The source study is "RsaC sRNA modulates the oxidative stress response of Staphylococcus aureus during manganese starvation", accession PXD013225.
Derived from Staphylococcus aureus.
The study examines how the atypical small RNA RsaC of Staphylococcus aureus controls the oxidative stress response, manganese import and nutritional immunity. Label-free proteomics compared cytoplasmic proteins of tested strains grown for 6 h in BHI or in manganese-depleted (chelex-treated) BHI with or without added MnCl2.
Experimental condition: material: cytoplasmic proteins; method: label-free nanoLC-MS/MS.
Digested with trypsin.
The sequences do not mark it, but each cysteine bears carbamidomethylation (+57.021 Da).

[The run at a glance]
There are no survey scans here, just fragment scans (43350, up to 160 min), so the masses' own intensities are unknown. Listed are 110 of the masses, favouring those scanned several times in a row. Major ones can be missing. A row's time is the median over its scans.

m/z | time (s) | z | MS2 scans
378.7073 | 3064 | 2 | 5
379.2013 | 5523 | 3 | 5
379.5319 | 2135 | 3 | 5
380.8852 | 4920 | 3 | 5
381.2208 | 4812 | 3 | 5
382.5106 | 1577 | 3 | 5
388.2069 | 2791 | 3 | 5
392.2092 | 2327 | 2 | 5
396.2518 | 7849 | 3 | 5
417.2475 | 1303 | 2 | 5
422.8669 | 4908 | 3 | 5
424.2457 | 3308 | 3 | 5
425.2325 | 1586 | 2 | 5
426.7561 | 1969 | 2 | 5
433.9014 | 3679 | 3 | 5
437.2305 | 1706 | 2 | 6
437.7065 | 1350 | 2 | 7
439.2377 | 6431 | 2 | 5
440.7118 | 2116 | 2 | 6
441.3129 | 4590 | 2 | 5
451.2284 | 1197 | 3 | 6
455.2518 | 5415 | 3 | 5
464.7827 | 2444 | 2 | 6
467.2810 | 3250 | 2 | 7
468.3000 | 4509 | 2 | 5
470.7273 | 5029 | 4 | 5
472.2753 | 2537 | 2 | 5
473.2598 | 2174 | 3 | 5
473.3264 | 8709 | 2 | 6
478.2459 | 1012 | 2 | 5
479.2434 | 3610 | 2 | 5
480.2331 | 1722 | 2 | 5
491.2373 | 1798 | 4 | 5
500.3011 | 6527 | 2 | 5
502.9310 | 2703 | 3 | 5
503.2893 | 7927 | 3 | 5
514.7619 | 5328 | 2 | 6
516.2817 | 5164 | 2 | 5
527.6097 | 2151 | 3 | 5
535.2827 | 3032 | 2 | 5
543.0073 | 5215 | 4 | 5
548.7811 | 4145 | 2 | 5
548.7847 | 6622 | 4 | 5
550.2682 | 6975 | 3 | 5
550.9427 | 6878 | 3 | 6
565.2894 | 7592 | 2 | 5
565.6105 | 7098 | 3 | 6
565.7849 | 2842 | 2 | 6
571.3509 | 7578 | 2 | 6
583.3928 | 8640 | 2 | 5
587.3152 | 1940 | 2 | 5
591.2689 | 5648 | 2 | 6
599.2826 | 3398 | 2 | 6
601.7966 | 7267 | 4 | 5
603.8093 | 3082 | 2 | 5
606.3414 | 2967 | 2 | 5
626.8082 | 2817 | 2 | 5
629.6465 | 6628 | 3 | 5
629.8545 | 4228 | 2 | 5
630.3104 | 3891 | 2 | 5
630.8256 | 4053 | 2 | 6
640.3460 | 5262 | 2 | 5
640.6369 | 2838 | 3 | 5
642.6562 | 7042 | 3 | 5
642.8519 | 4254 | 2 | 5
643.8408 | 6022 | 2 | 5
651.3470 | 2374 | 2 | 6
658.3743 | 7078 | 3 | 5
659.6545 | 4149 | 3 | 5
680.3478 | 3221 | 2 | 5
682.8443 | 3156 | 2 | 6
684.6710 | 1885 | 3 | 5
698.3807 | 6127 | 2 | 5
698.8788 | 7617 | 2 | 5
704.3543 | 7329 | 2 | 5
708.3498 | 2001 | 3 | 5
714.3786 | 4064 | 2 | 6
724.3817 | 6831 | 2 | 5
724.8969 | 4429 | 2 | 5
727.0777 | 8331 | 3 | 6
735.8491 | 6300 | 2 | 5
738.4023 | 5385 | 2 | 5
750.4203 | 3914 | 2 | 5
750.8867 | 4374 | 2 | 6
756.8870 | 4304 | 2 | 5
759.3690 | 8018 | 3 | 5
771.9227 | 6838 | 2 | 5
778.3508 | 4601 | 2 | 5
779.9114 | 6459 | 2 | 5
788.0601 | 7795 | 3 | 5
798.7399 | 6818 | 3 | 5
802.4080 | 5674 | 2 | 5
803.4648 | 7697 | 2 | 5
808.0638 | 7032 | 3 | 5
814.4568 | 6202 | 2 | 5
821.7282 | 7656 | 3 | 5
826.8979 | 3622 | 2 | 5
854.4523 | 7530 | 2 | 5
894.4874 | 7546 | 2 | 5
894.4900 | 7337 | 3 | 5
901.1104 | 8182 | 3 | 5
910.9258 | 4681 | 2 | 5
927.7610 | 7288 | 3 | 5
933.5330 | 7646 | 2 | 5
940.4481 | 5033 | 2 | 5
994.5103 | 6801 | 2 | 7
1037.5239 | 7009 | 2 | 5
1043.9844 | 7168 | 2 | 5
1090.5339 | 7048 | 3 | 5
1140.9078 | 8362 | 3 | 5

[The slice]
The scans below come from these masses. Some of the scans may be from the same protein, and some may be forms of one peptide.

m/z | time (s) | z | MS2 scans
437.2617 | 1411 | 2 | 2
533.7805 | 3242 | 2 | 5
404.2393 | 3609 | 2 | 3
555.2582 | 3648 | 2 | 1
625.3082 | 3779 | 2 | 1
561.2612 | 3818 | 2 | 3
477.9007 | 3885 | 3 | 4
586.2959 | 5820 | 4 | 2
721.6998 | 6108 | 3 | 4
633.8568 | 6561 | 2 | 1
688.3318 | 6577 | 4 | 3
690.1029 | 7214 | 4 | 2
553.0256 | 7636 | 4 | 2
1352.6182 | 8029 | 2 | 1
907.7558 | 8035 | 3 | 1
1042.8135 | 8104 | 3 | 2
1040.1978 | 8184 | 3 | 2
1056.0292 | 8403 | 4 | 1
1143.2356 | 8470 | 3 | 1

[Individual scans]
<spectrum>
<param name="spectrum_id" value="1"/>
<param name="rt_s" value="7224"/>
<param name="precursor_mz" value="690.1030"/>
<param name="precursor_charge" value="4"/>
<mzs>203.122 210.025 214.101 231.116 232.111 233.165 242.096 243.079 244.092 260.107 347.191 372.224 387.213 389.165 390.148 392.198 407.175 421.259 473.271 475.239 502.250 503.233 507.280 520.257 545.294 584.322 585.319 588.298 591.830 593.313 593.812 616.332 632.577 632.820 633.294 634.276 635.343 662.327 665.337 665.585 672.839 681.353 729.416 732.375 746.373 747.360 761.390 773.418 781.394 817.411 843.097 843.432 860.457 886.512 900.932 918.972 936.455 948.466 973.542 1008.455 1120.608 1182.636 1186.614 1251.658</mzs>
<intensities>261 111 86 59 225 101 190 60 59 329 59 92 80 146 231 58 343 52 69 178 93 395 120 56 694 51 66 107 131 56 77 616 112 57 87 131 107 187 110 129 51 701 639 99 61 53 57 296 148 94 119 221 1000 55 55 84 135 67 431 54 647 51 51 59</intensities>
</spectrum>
Best candidate: VMGKFGDSVTTDHISPAGAIGKDTPAGK
Probability: 0.90
Ions assigned:
b5-H2O	545.294
b10-NH3 2+	503.233
y8	773.418
a2	203.122
y26 3+ iso1	843.432
b20 3+	662.327
y24 3+	781.394
b19 2+	936.455
y13 2+	591.830
y27 4+ iso1	665.585
y16 3+	507.280
y26 3+	843.097
y26 4+	632.577
y27 4+	665.337
y6	588.298
y14 2+	635.343
y23 3+	732.375
y4	372.224
y19 2+	918.972
y8 2+	387.213
y5	473.271
y14-H2O	1251.658
b2	231.116
b18 2+	900.932
y9	886.512
y13	1182.636
Likely interfering peptide: QMFIMLAPTAEK [z=2] - b2 260.107, y3 347.191, b3 407.175, b4 520.257, y6 616.332, y7 729.416, y8 860.457, y9 973.542, y10 1120.608

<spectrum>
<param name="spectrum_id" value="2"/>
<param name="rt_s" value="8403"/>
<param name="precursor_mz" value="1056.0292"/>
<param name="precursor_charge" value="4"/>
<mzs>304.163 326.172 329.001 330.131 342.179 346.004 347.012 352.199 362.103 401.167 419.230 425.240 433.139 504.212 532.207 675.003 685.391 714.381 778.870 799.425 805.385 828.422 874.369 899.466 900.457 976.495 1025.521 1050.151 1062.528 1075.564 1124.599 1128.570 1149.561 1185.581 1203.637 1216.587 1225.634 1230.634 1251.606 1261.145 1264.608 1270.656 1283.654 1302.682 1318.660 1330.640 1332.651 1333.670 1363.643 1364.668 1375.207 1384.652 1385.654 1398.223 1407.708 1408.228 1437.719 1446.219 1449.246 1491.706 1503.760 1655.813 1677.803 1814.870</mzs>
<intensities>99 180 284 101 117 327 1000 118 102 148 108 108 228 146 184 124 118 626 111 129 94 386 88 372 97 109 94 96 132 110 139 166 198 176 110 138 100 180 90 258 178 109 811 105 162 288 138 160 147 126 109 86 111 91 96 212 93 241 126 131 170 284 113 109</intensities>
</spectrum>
Best candidate: AMDDVGGDITKINPEVPVDLVIDHSVQVDSYANPEALER
Probability: 0.90
Ions assigned:
y23 2+	1283.654
y6	714.381
y7	828.422
y8	899.466
b13	1330.640
b16	1655.813
y26 2+	1446.219
b4	433.139
y10	1149.561
b5	532.207
internal PEV	326.172
y34 3+	1230.634
y21 2+	1185.581
y12	1363.643
a5	504.212
b12	1216.587
y9	1062.528
y13	1491.706
y15	1677.803
b15 2+	778.870
y16	1814.870
internal EVPV	425.240
internal MDD	362.103
internal DDV	330.131
y2	304.163
parent 3+	1407.708
y26-NH3 2+	1437.719
b9	874.369

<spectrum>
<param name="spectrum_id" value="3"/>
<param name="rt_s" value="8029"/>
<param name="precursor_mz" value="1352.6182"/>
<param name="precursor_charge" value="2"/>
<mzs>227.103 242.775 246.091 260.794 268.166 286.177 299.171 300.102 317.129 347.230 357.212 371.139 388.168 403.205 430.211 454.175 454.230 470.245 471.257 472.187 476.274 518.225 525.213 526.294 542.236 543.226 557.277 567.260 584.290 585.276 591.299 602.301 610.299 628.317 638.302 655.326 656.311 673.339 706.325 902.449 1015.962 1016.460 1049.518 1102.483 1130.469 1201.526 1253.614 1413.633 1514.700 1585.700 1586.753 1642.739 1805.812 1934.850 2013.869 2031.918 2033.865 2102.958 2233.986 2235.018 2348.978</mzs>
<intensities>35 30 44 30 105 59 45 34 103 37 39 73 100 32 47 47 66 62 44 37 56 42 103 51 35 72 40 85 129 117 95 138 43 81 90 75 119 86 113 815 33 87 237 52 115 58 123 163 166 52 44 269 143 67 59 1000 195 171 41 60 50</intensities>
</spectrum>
Best candidate: ATIANMAPEYGATCGFFPVDDESLK
Probability: 0.99
Ions assigned:
y18	2031.918
y8	902.449
y15	1642.739
y9	1049.518
y19	2102.958
y13	1514.700
y12	1413.633
y16	1805.812
b6	602.301
b6-H2O	584.290
y11	1253.614
b7-NH3	656.311
b6-NH3	585.276
y6	706.325
b3-H2O	268.166
internal ANM	317.129
internal ANMA	388.168
y5	591.299
y18 2+	1016.460
b7	673.339
b7-H2O	655.326
y17	1934.850
b5-NH3	454.230
y18-H2O	2013.869
b3	286.177
y22-NH3 2+	1201.526
y4	476.274
y14	1585.700
b11-NH3	1102.483
internal IANM	430.211
internal IAN	299.171
internal NM	246.091
b5	471.257
internal PEYGA	518.225
y20	2233.986
b4	357.212
y3	347.230
internal PE	227.103

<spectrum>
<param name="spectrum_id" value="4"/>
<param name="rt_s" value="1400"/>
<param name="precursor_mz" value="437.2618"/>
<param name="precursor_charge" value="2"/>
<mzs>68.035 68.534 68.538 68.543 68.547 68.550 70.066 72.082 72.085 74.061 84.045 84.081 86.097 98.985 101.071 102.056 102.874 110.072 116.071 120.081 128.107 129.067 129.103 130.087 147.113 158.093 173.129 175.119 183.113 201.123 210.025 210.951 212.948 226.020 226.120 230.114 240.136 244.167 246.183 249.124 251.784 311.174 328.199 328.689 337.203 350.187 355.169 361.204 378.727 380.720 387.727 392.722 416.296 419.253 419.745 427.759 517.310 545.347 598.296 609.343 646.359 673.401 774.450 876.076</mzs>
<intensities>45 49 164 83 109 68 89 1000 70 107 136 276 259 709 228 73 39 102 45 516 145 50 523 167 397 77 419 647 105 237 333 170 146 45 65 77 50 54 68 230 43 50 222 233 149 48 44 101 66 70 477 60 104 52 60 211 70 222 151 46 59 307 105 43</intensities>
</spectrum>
Best candidate: VTQELRK
Probability: 0.99
Ions assigned:
imm V	72.082
y1-H2O	129.103
y6 2+	387.727
a2	173.129
y1	147.113
y5	673.401
imm K-NH3	84.081
imm L/I	86.097
b2	201.123
y5-NH3 2+	328.689
imm Q	101.071
y4	545.347
y5-H2O 2+	328.199
y1-NH3	130.087
y5 2+	337.203
imm E-H2O	84.045
imm T	74.061
y6	774.450
b2-H2O	183.113
y3	416.296
internal TQ	230.114
imm E	102.056
y6-H2O 2+	378.727
b3-H2O	311.174

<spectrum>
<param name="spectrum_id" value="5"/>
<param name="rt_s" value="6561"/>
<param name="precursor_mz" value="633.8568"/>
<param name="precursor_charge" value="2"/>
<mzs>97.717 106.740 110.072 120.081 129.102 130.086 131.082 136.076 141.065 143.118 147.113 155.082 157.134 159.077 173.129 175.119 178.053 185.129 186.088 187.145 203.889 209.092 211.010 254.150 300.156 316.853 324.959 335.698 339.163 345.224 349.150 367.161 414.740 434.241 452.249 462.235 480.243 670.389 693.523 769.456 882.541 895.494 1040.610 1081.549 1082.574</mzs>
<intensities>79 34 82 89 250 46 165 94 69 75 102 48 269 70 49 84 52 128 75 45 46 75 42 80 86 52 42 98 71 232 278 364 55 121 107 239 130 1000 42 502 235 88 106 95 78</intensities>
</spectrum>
Best candidate: EPGTIVPLN[Deamidated]GLR
Probability: 0.95
Ions assigned:
y6	670.389
y7	769.456
b4-H2O	367.161
y8	882.541
y3	345.224
internal GT-CO	131.082
b5-H2O	480.243
y10	1040.610
y6 2+	335.698
y1	175.119
b2-H2O	209.092
internal GT	159.077
internal GT-H2O	141.065
internal PG	155.082

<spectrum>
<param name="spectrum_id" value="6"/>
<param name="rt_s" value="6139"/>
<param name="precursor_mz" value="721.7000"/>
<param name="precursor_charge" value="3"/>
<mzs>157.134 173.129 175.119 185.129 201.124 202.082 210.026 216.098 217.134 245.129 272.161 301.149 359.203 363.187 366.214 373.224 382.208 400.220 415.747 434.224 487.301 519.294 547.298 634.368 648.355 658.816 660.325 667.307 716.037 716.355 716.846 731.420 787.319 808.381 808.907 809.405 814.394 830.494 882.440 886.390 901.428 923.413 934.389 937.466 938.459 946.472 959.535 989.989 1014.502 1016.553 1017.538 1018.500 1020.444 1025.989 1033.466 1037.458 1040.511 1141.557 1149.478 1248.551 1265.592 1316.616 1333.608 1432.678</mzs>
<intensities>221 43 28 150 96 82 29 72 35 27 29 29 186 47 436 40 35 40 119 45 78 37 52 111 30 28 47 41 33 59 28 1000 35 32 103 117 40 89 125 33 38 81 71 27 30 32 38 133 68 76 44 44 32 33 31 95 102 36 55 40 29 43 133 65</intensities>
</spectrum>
Best candidate: ALSQFGKDGNEGEVPFKPSR
Probability: 0.99
Ions assigned:
y6	731.420
y6 2+	366.214
a2	157.134
y3	359.203
b2	185.129
y18 2+	989.989
b13	1333.608
y16 2+	882.440
y7 2+	415.747
y15 2+ iso1	809.405
y5	634.368
y15 2+	808.907
internal LS	201.124
y7	830.494
y4	487.301
y9	1016.553
internal SQ	216.098
b14	1432.678
y13 2+	716.355
y18 3+	660.325
b10	1018.500
internal LS-CO	173.129
b13 2+	667.307
b4	400.220
internal PFK	373.224
y8	959.535
b4-H2O	382.208
y17 2+	946.472
internal GKD	301.149
b3	272.161
y1	175.119
b14 2+	716.846
y17-H2O 2+	937.466
y2-NH3	245.129

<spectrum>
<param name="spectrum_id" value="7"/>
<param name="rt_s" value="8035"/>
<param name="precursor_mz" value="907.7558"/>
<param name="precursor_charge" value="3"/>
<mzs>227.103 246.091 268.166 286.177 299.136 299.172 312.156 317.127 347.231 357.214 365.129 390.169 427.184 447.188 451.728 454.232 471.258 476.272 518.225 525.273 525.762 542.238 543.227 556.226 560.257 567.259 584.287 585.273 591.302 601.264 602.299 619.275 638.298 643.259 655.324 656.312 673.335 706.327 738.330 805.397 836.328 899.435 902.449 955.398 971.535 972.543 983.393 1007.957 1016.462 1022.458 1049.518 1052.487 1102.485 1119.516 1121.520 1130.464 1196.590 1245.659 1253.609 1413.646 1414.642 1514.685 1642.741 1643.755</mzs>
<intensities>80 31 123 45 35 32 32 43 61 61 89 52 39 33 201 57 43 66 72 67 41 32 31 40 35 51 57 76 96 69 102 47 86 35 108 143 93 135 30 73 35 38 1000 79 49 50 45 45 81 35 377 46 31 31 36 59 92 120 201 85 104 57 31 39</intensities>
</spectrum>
Best candidate: ATIANMAP[Oxidation]EYGATCGFFPVDDESLK with an M+1 precursor
Probability: 0.90
Ions assigned:
y8	902.449
y9	1049.518
y8 2+	451.728
y11	1253.609
b7-NH3	656.312
y6	706.327
b3-H2O	268.166
b7-H2O	655.324
y12 iso1	1414.642
b6	602.299
y5	591.302
b7	673.335
y10	1196.590
internal CGF	365.129
y12	1413.646
b6-NH3	585.273
y7	805.397
y4	476.272
b4	357.214
y3	347.231
y13	1514.685
b6-H2O	584.287
b5-NH3	454.232
b3	286.177
internal ANM	317.127
b5	471.258
internal PVDDE	556.226
y15 iso1	1643.755
internal PVDD	427.184
internal PVDDES	643.259
internal IAN	299.172
internal PVD	312.156
internal NM	246.091
y15	1642.741

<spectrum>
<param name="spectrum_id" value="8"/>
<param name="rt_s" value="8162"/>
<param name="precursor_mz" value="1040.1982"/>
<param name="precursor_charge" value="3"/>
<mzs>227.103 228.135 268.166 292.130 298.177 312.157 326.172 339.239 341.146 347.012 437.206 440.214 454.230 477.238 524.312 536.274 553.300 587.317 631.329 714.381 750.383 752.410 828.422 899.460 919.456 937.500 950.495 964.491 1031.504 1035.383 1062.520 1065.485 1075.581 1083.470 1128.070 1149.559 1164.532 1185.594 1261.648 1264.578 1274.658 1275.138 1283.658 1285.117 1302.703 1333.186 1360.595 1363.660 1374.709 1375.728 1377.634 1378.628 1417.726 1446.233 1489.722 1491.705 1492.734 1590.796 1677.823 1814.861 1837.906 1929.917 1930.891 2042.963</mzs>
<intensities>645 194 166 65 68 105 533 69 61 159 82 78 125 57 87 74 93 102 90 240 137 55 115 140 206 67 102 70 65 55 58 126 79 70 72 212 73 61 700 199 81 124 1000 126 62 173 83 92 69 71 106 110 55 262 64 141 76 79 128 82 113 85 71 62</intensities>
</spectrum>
Compared with scan 2, the neutral mass is about 1102.51 Da lighter. Shared peaks include scan 2's y10, y12, y13, y15, y16, y21 2+, y23 2+ and y26 2+. Moved by the same mass: that scan's b16 to 553.300 (b5 here).
Best candidate: INPEVPVDLVIDHSVQVDSYANPEALER
Probability: 0.99
Ions assigned:
y23 2+	1283.658
internal PE	227.103
internal PEV	326.172
y26 2+	1446.233
y6	714.381
y10	1149.559
y11	1264.578
b2	228.135
y24 2+	1333.186
y13	1491.705
y8	899.460
y15	1677.823
b4	454.230
y23-NH3 2+	1275.138
y7	828.422
internal PVD	312.157
b5	553.300
y12	1363.660
internal PVDLV	524.312
y17	1929.917
y16	1814.861
b4-NH3	437.206
y23-H2O 2+	1274.658
y14	1590.796
internal NPEV	440.214
b5-NH3	536.274
y20 2+	1128.070
y26 3+	964.491
y18	2042.963
y21 2+	1185.594
internal NPE	341.146
y9	1062.520
Likely interfering peptide: GYALAEQNNTSDLPIGVIPVDSLYSPVER [z=3] - b3 292.130, y5 587.317, y6 750.383, y8 950.495, y11 1261.648, b13 1377.634

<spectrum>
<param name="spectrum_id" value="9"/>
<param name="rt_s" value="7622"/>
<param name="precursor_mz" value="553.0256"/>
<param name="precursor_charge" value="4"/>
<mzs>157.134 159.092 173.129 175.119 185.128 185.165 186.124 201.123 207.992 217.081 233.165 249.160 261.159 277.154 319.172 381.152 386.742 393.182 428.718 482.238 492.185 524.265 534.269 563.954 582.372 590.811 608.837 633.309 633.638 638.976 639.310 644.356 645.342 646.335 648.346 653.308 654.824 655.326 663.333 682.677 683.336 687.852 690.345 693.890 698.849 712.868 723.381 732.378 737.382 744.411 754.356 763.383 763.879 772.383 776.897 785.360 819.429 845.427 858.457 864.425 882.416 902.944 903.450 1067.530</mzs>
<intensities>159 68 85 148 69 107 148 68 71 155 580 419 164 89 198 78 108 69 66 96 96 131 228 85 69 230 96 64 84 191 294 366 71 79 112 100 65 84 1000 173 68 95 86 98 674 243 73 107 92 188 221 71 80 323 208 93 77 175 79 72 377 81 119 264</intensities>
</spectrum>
Best candidate: YLQDHQVPIREFNSYGSR
Probability: 0.99
Ions assigned:
y11 2+	663.333
a2	249.160
y12 2+	712.868
y13 2+	776.897
y3	319.172
y14 2+	845.427
y17 3+	682.677
y1	175.119
y15 2+ iso1	903.450
y4	482.238
b6	785.360
b2	277.154
y14 3+	563.954
y11-NH3 2+ iso1	655.326
y15 2+	902.944
internal QDH	381.152
b14 2+	864.425
b6 2+	393.182
y11-NH3 2+	654.824

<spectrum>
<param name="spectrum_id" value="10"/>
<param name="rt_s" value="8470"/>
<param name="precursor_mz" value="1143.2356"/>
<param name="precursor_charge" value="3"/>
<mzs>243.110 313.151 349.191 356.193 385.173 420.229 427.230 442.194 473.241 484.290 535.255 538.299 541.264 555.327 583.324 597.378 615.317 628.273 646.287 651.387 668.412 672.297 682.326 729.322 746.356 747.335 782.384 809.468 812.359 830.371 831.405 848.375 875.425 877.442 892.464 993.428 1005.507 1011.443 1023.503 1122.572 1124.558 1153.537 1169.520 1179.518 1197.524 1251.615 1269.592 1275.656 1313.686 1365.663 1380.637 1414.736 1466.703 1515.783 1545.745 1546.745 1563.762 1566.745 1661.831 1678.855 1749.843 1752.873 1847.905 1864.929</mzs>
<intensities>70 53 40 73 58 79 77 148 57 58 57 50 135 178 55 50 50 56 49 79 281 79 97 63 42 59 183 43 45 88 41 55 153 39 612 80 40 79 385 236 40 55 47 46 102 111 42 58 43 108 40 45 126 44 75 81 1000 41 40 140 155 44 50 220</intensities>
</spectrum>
Best candidate: IKNQLAPGTEGGFTTYWPTNEVMPIFDAAMK
Probability: 0.90
Ions assigned:
y14	1563.762
y8	892.464
y9	1023.503
b6	668.412
y10	1122.572
b17	1864.929
y14 2+	782.384
y15	1749.843
y15 2+	875.425
internal PTNE	442.194
b16	1678.855
internal PTNEV	541.264
y13	1466.703
y11	1251.615
y12	1365.663
y6	682.326
y14-NH3	1546.745
y4	420.229
b6-NH3	651.387
internal NQLA	427.230
y14-H2O	1545.745
internal NQL	356.193
internal NQ	243.110
b4	484.290
internal PGTE	385.173
y5	535.255
internal PIFD	473.241
internal PTN	313.151
internal PIFDAA	615.317
b5	597.378
b17-NH3	1847.905
b14	1414.736
b15	1515.783
b13	1313.686
y25 2+	1380.637
y3	349.191
b16-NH3	1661.831

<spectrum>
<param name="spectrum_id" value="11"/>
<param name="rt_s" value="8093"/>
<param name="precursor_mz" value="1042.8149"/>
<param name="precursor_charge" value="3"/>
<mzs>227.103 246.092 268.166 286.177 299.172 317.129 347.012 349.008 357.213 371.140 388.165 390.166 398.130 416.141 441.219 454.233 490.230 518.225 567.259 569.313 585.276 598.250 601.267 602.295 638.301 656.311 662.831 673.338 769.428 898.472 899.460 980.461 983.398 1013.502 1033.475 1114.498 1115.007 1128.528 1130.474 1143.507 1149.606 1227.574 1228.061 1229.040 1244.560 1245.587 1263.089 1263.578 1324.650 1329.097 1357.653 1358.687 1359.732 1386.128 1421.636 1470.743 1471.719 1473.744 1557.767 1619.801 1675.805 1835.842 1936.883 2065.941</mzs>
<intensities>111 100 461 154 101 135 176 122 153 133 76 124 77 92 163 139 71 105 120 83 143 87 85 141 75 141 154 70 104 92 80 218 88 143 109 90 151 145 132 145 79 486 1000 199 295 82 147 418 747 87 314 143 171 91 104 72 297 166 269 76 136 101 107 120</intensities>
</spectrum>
Against scan 3, the neutral mass is about 422.20 Da heavier. The peaks in common include that scan's b3, b4, b6 and b7. Shifted by that mass: scan 3's y3 to 769.428 (y6 here), y4 to 898.472 (y7 here), y5 to 1013.502 (y8 here), y6 to 1128.528 (y9 here), y8 to 1324.650 (y11 here).
Best candidate: ATIANMAPEYGATCGFFPVDDESLKYMK
Probability: 0.99
Ions assigned:
y11	1324.650
b3-H2O	268.166
y12	1471.719
y3	441.219
b3	286.177
y11 2+	662.831
b4	357.213
y19 2+ iso1	1115.007
y22 2+	1263.089
y9	1128.528
b6-NH3	585.276
y8	1013.502
b6	602.295
b7-NH3	656.311
b5-NH3	454.233
y14	1675.805
internal ANM	317.129
internal PEY	390.166
internal PE	227.103
y16	1936.883
internal PEYGA	518.225
y6	769.428
internal IAN	299.172
y15	1835.842
internal NM	246.092
y7	898.472
y19 2+	1114.498
y4	569.313
internal ANMA	388.165
b7	673.338

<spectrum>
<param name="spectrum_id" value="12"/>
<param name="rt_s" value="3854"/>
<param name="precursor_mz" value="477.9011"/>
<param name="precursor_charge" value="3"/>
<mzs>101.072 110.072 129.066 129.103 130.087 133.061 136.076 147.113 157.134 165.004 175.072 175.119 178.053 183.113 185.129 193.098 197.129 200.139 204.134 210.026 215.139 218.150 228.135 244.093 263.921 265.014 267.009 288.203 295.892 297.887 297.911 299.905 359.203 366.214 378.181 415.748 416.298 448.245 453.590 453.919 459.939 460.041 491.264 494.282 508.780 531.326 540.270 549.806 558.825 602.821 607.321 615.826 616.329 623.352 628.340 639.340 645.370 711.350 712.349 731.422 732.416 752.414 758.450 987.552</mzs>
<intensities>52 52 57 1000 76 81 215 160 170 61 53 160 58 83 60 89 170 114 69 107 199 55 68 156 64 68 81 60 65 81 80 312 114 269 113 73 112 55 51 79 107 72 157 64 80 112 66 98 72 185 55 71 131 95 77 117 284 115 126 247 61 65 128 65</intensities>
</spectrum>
Compared with scan 6, the neutral mass is about 731.40 Da lighter. Recurring here: that scan's y1, y3, y6, y6 2+ and y7 2+.
Best candidate: DGNEGEVPFKPSR
Probability: 0.90
Ions assigned:
y6 2+	366.214
y6	731.422
y1	175.119
y3	359.203
y9 2+	508.780
y7 2+	415.748

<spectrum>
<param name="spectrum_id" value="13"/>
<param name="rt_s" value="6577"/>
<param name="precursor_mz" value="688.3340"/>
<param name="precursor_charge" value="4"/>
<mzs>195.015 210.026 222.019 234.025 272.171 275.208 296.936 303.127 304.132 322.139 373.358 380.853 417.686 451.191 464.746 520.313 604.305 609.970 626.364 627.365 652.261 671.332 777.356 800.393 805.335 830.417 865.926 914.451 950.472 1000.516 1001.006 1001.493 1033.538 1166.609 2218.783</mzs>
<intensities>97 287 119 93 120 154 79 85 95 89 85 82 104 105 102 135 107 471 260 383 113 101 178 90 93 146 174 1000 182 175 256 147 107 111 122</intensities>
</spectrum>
Best candidate: SSFENSVTAPAGNQGHGLDKSEFDKK
Probability: 0.90
Ions assigned:
y17 2+	914.451
y17 3+	609.970
y16 2+	865.926
y2	275.208
y15 2+	830.417
b6	652.261
y10	1166.609
b4	451.191
b3-H2O	304.132
b3	322.139

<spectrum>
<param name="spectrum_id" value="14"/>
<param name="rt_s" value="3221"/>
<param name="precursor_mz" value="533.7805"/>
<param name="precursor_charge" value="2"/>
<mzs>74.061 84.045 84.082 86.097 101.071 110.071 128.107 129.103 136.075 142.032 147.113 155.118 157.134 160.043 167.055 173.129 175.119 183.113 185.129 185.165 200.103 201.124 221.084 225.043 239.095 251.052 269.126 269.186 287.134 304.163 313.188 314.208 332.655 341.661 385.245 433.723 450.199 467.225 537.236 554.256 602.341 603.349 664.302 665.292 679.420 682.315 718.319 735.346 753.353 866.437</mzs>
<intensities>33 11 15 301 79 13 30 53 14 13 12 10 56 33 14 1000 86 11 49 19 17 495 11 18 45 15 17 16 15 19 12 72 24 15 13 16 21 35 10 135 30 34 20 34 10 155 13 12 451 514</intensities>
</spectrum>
Best candidate: TVIAQSYER
Probability: 0.99
Ions assigned:
a2	173.129
y7	866.437
b2	201.124
y6	753.353
imm L/I	86.097
y5	682.315
y4	554.256
y1	175.119
imm Q	101.071
b3	314.208
internal IA-CO	157.134
internal IA	185.129
y3	467.225
y5-NH3	665.292
a1	74.061
y5-H2O 2+	332.655
y3-NH3	450.199
y5-H2O	664.302
y2	304.163
internal AQ	200.103
y7 2+	433.723
y2-NH3	287.134
y5 2+	341.661
imm Y	136.075
b4	385.245
internal IAQ	313.188
y6-H2O	735.346
b2-H2O	183.113
imm E-H2O	84.045
y4-NH3	537.236

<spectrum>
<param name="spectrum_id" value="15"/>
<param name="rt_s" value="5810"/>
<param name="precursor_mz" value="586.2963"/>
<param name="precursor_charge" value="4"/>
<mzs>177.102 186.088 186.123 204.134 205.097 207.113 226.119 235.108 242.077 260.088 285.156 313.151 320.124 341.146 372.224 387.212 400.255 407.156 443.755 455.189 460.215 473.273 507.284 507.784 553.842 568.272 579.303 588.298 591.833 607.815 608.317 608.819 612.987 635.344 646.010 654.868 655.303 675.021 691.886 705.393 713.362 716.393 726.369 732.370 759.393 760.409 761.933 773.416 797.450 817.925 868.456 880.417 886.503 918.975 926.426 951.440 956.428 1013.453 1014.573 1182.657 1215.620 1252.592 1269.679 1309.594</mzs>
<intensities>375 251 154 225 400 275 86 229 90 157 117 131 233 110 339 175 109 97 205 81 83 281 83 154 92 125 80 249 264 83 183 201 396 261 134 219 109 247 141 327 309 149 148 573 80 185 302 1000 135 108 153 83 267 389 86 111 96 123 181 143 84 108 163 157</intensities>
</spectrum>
Compared with scan 1, the neutral mass is about 415.23 Da lighter. Shared peaks include that scan's y8 2+, y9, y13, y13 2+, y14 2+, y16 3+, y19 2+ and y23 3+.
Best candidate: FGDSVTTDHISPAGAIGKDTPAGK
Probability: 0.99
Ions assigned:
y8	773.416
y23 3+	732.370
b2	205.097
y19 3+	612.987
y19 2+	918.975
a2	177.102
y4	372.224
y22 3+	713.362
y5	473.273
y9	886.503
y13 2+	591.833
y14 2+	635.344
y6	588.298
y21 3+	675.021
b3	320.124
y2	204.134
y9 2+	443.755
y16 2+	760.409
y8 2+	387.212
y14	1269.679
internal GDS	260.088
y11 2+	507.784
y2-H2O	186.123
y18 2+	868.456
y7	716.393
y13	1182.657
y15 2+	691.886
y20 3+	646.010
internal SPAG	313.151
y17 2+	817.925
b4	407.156
internal GDS-H2O	242.077
internal PAG	226.119
y16 3+	507.284
internal TTDH	455.189
y18 3+	579.303

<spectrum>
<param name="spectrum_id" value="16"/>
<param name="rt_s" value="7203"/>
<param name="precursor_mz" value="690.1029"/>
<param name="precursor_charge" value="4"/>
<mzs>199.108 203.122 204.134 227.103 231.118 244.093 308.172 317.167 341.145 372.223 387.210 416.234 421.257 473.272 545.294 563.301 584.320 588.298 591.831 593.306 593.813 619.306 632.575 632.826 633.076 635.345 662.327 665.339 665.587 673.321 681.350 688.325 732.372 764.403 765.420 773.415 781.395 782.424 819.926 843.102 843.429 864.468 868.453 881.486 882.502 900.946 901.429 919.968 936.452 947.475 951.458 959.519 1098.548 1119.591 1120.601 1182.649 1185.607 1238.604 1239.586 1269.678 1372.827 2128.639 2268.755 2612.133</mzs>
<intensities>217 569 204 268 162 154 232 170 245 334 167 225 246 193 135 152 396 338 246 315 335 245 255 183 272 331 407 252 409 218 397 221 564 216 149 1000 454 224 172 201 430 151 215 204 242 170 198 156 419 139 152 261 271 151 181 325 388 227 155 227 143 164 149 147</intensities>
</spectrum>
The same precursor as scan 1 and at about the same time. Shared peaks include that scan's y13, y13 2+, y14 2+, y23 3+, y24 3+, y26 3+, y26 4+ and y27 4+.
Best candidate: VMGKFGDSVTTDHISPAGAIGKDTPAGK
Probability: 0.99
Ions assigned:
y8	773.415
a2	203.122
y23 3+	732.372
y24 3+	781.395
y26 3+ iso1	843.429
b19 2+	936.452
y27 4+ iso1	665.587
b20 3+	662.327
b21 3+	681.350
y6	588.298
y4	372.223
y14 2+	635.345
y13	1182.649
y26 4+ iso2	633.076
y20-H2O 2+	959.519
y26 4+	632.575
y27 4+	665.339
y13 2+	591.831
y14	1269.678
b4	416.234
b13 2+	688.325
internal TP	199.108
y18 2+	868.453
y2	204.134
y26 3+	843.102
y5	473.272
y26 4+ iso1	632.826
internal MGK	317.167
b18 2+	900.946
y8 2+	387.210
b2	231.118
b5	563.301
b5-H2O	545.294

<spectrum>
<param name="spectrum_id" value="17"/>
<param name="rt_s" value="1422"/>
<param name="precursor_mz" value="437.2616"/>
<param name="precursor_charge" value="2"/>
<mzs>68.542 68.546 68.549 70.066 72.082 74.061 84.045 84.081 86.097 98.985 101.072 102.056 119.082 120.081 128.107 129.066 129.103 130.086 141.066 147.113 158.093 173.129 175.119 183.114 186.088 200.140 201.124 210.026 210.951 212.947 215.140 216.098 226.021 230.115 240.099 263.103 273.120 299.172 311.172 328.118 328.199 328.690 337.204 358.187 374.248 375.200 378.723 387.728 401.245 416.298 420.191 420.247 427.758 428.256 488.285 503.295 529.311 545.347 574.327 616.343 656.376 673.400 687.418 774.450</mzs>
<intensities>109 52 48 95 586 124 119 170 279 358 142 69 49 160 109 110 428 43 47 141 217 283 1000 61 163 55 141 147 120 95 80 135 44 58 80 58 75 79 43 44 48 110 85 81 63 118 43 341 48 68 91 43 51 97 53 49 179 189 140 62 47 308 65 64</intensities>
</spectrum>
Same precursor as scan 4 and at about the same time. Shared peaks include that scan's b2, y1, y3, y4, y5, y5 2+, y6 and y6 2+.
Best candidate: VTQELRK
Probability: 0.99
Ions assigned:
imm V	72.082
y1-H2O	129.103
y6 2+	387.728
y5	673.400
a2	173.129
imm L/I	86.097
y4	545.347
imm K-NH3	84.081
imm Q	101.072
y1	147.113
b2	201.124
imm T	74.061
imm E-H2O	84.045
y5-NH3 2+	328.690
parent-H2O 2+	428.256
y5 2+	337.204
imm E	102.056
y3	416.298
y6	774.450
b2-H2O	183.114
y5-H2O 2+	328.199
y5-NH3	656.376
y1-NH3	130.086
b3-H2O	311.172
y6-H2O 2+	378.723

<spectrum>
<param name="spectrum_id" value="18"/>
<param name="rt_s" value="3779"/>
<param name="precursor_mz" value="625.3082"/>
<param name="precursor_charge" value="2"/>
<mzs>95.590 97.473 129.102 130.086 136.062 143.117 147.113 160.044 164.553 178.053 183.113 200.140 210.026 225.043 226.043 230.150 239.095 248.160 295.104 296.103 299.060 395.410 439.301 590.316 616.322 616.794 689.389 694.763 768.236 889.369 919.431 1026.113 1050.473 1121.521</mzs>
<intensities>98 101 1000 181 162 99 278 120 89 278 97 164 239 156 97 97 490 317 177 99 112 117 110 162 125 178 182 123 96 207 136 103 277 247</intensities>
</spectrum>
Best candidate: KAMDDVGGDITK
Probability: 0.99
Ions assigned:
y1-H2O	129.102
y2	248.160
y1	147.113
y10	1050.473
y11	1121.521
b9	889.369
y7	689.389
y1-NH3	130.086
parent-NH3 2+	616.794
b2	200.140
y6	590.316
y9	919.431
b2-NH3	183.113
y2-H2O	230.150

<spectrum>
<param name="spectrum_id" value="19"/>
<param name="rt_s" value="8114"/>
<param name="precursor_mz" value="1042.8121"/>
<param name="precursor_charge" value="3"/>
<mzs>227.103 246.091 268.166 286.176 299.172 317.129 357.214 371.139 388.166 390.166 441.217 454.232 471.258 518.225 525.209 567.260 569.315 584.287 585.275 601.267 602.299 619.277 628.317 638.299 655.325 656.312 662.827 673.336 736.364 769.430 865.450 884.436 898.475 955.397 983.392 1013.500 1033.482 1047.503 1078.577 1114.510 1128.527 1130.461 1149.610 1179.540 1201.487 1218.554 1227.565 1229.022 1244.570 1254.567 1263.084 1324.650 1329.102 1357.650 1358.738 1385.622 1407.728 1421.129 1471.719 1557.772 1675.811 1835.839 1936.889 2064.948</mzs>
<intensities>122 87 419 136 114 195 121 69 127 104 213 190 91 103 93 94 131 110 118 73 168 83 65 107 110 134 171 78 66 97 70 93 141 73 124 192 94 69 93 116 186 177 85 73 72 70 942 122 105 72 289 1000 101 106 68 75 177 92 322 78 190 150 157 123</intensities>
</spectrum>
Same precursor as scan 11 and at about the same time. Recurring here: that scan's y11, y11 2+, y12, y14, y15, y16, y19 2+ and y22 2+.
Best candidate: ATIANMAPEYGATCGFFPVDDESLKYMK
Probability: 0.99
Ions assigned:
y11	1324.650
y21 2+	1227.565
b3-H2O	268.166
y12	1471.719
y22 2+	1263.084
y3	441.217
internal ANM	317.129
y8	1013.500
y14	1675.811
b5-NH3	454.232
y9	1128.527
y11 2+	662.827
b6	602.299
y16	1936.889
y15	1835.839
y7	898.475
b3	286.176
b7-NH3	656.312
y4	569.315
internal ANMA	388.166
y18	2064.948
internal PE	227.103
b4	357.214
b6-NH3	585.275
y19 2+	1114.510
internal IAN	299.172
b7-H2O	655.325
b6-H2O	584.287
internal PEY	390.166
internal PEYGA	518.225
y6	769.430
y25 2+	1421.129
b5	471.258
internal NM	246.091
internal PEYGAT	619.277
b7	673.336
y24 2+	1385.622
y22-NH3 2+	1254.567
y21-H2O 2+	1218.554
y12 2+	736.364

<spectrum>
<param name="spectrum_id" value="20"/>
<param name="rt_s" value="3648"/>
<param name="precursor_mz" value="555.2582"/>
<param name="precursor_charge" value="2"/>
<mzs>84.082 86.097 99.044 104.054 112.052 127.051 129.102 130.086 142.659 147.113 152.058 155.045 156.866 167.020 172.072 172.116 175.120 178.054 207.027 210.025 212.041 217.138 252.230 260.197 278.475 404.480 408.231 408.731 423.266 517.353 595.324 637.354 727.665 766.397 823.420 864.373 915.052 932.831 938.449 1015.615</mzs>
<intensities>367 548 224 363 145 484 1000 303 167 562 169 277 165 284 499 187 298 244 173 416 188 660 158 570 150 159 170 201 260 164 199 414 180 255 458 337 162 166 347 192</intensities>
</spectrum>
Best candidate: GNDGEDVYLK
Probability: 0.99
Ions assigned:
y1-H2O	129.102
y2	260.197
y1	147.113
imm L/I	86.097
b2	172.072
y7	823.420
y5	637.354
imm K-NH3	84.082
y8	938.449
y1-NH3	130.086
b2-NH3	155.045
y3	423.266
y6	766.397

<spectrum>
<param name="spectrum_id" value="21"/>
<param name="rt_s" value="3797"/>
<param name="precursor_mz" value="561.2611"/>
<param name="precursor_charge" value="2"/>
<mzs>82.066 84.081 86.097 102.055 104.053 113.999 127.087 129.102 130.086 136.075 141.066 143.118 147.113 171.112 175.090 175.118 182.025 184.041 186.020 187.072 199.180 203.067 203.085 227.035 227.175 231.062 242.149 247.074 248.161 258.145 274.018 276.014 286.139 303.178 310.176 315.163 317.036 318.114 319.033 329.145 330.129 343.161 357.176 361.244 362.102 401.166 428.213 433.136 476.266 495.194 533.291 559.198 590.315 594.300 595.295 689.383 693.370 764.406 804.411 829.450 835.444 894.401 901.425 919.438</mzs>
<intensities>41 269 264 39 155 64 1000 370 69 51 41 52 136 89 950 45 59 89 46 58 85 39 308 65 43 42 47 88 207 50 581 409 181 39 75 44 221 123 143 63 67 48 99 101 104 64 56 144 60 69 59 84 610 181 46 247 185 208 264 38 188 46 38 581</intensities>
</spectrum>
Against scan 18, the neutral mass is about 128.09 Da lighter. The peaks in common include scan 18's y1, y2, y6, y7 and y9.
Best candidate: AMDDVGGDITK
Probability: 0.99
Ions assigned:
a2	175.090
y6	590.315
y9	919.438
y1-H2O	129.102
b2	203.085
imm K-NH3	84.081
imm L/I	86.097
y8	804.411
y7	689.383
y2	248.161
internal GDI	286.139
imm M	104.053
b4	433.136
y1	147.113
b3	318.114
internal MDD	362.102
y3	361.244
internal MD	247.074
y1-NH3	130.086
internal DDV	330.129
internal DVGG	329.145
y4	476.266
y5	533.291
y5-H2O 2+	258.145
internal GGDI	343.161
internal DD	231.062
internal DD-CO	203.067
y9-H2O	901.425

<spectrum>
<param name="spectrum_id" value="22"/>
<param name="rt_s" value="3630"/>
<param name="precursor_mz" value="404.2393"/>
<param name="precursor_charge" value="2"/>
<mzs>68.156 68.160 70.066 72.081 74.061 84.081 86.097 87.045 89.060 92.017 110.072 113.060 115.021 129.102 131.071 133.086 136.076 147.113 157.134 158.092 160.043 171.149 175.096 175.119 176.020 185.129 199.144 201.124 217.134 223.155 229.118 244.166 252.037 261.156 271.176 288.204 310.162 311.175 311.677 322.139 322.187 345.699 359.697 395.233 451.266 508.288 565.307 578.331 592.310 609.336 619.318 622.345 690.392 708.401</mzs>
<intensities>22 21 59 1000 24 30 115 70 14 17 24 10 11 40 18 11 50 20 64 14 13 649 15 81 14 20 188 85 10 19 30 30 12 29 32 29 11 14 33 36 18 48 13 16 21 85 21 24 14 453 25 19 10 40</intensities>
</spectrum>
Best candidate: VVTGYLR
Probability: 0.99
Ions assigned:
imm V	72.081
a2	171.149
y5	609.336
b2	199.144
imm L/I	86.097
internal VT	201.124
y4	508.288
y1	175.119
imm Y	136.076
y6-H2O 2+	345.699
y6	708.401
internal TGY	322.139
y2-NH3	271.176
y2	288.204
imm T	74.061
y3	451.266
parent-H2O 2+	395.233
y5-NH3	592.310
y1-NH3	158.092
y6-H2O	690.392

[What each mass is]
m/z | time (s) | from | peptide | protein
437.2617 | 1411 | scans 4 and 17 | VTQELRK | acnA
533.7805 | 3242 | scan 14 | TVIAQSYER | acnA
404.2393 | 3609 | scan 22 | VVTGYLR | acnA
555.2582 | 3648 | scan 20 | GNDGEDVYLK | acnA
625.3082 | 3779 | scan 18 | KAMDDVGGDITK | acnA
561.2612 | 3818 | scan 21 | AMDDVGGDITK | acnA
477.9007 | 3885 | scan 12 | DGNEGEVPFKPSR | acnA
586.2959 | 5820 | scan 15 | FGDSVTTDHISPAGAIGKDTPAGK | acnA
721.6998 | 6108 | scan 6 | ALSQFGKDGNEGEVPFKPSR | acnA
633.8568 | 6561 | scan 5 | EPGTIVPLN[Deamidated]GLR | acnA
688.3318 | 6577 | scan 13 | SSFENSVTAPAGNQGHGLDKSEFDKK | acnA
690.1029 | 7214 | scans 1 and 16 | VMGKFGDSVTTDHISPAGAIGKDTPAGK | acnA
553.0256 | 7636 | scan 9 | YLQDHQVPIREFNSYGSR | acnA
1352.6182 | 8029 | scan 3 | ATIANMAPEYGATCGFFPVDDESLK | acnA
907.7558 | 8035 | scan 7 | ATIANMAP[Oxidation]EYGATCGFFPVDDESLK with an M+1 precursor | acnA
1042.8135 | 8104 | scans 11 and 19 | ATIANMAPEYGATCGFFPVDDESLKYMK | acnA
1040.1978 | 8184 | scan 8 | INPEVPVDLVIDHSVQVDSYANPEALER | acnA
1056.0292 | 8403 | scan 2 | AMDDVGGDITKINPEVPVDLVIDHSVQVDSYANPEALER | acnA
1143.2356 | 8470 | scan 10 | IKNQLAPGTEGGFTTYWPTNEVMPIFDAAMK | acnA

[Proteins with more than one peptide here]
- Scans 1, 2, 3, 4, 5, 6, 7, 8, 9, 10, 11, 12, 13, 14, 15, 16, 17, 18, 19, 20, 21 and 22: 18 peptides of Aconitate hydratase A (acnA, P63433). These scans cover residues 66-85, 105-144, 271-277, 301-328, 392-417, 483-489, 584-593, 661-718, 735-765 and 801-809 of its 901 residues.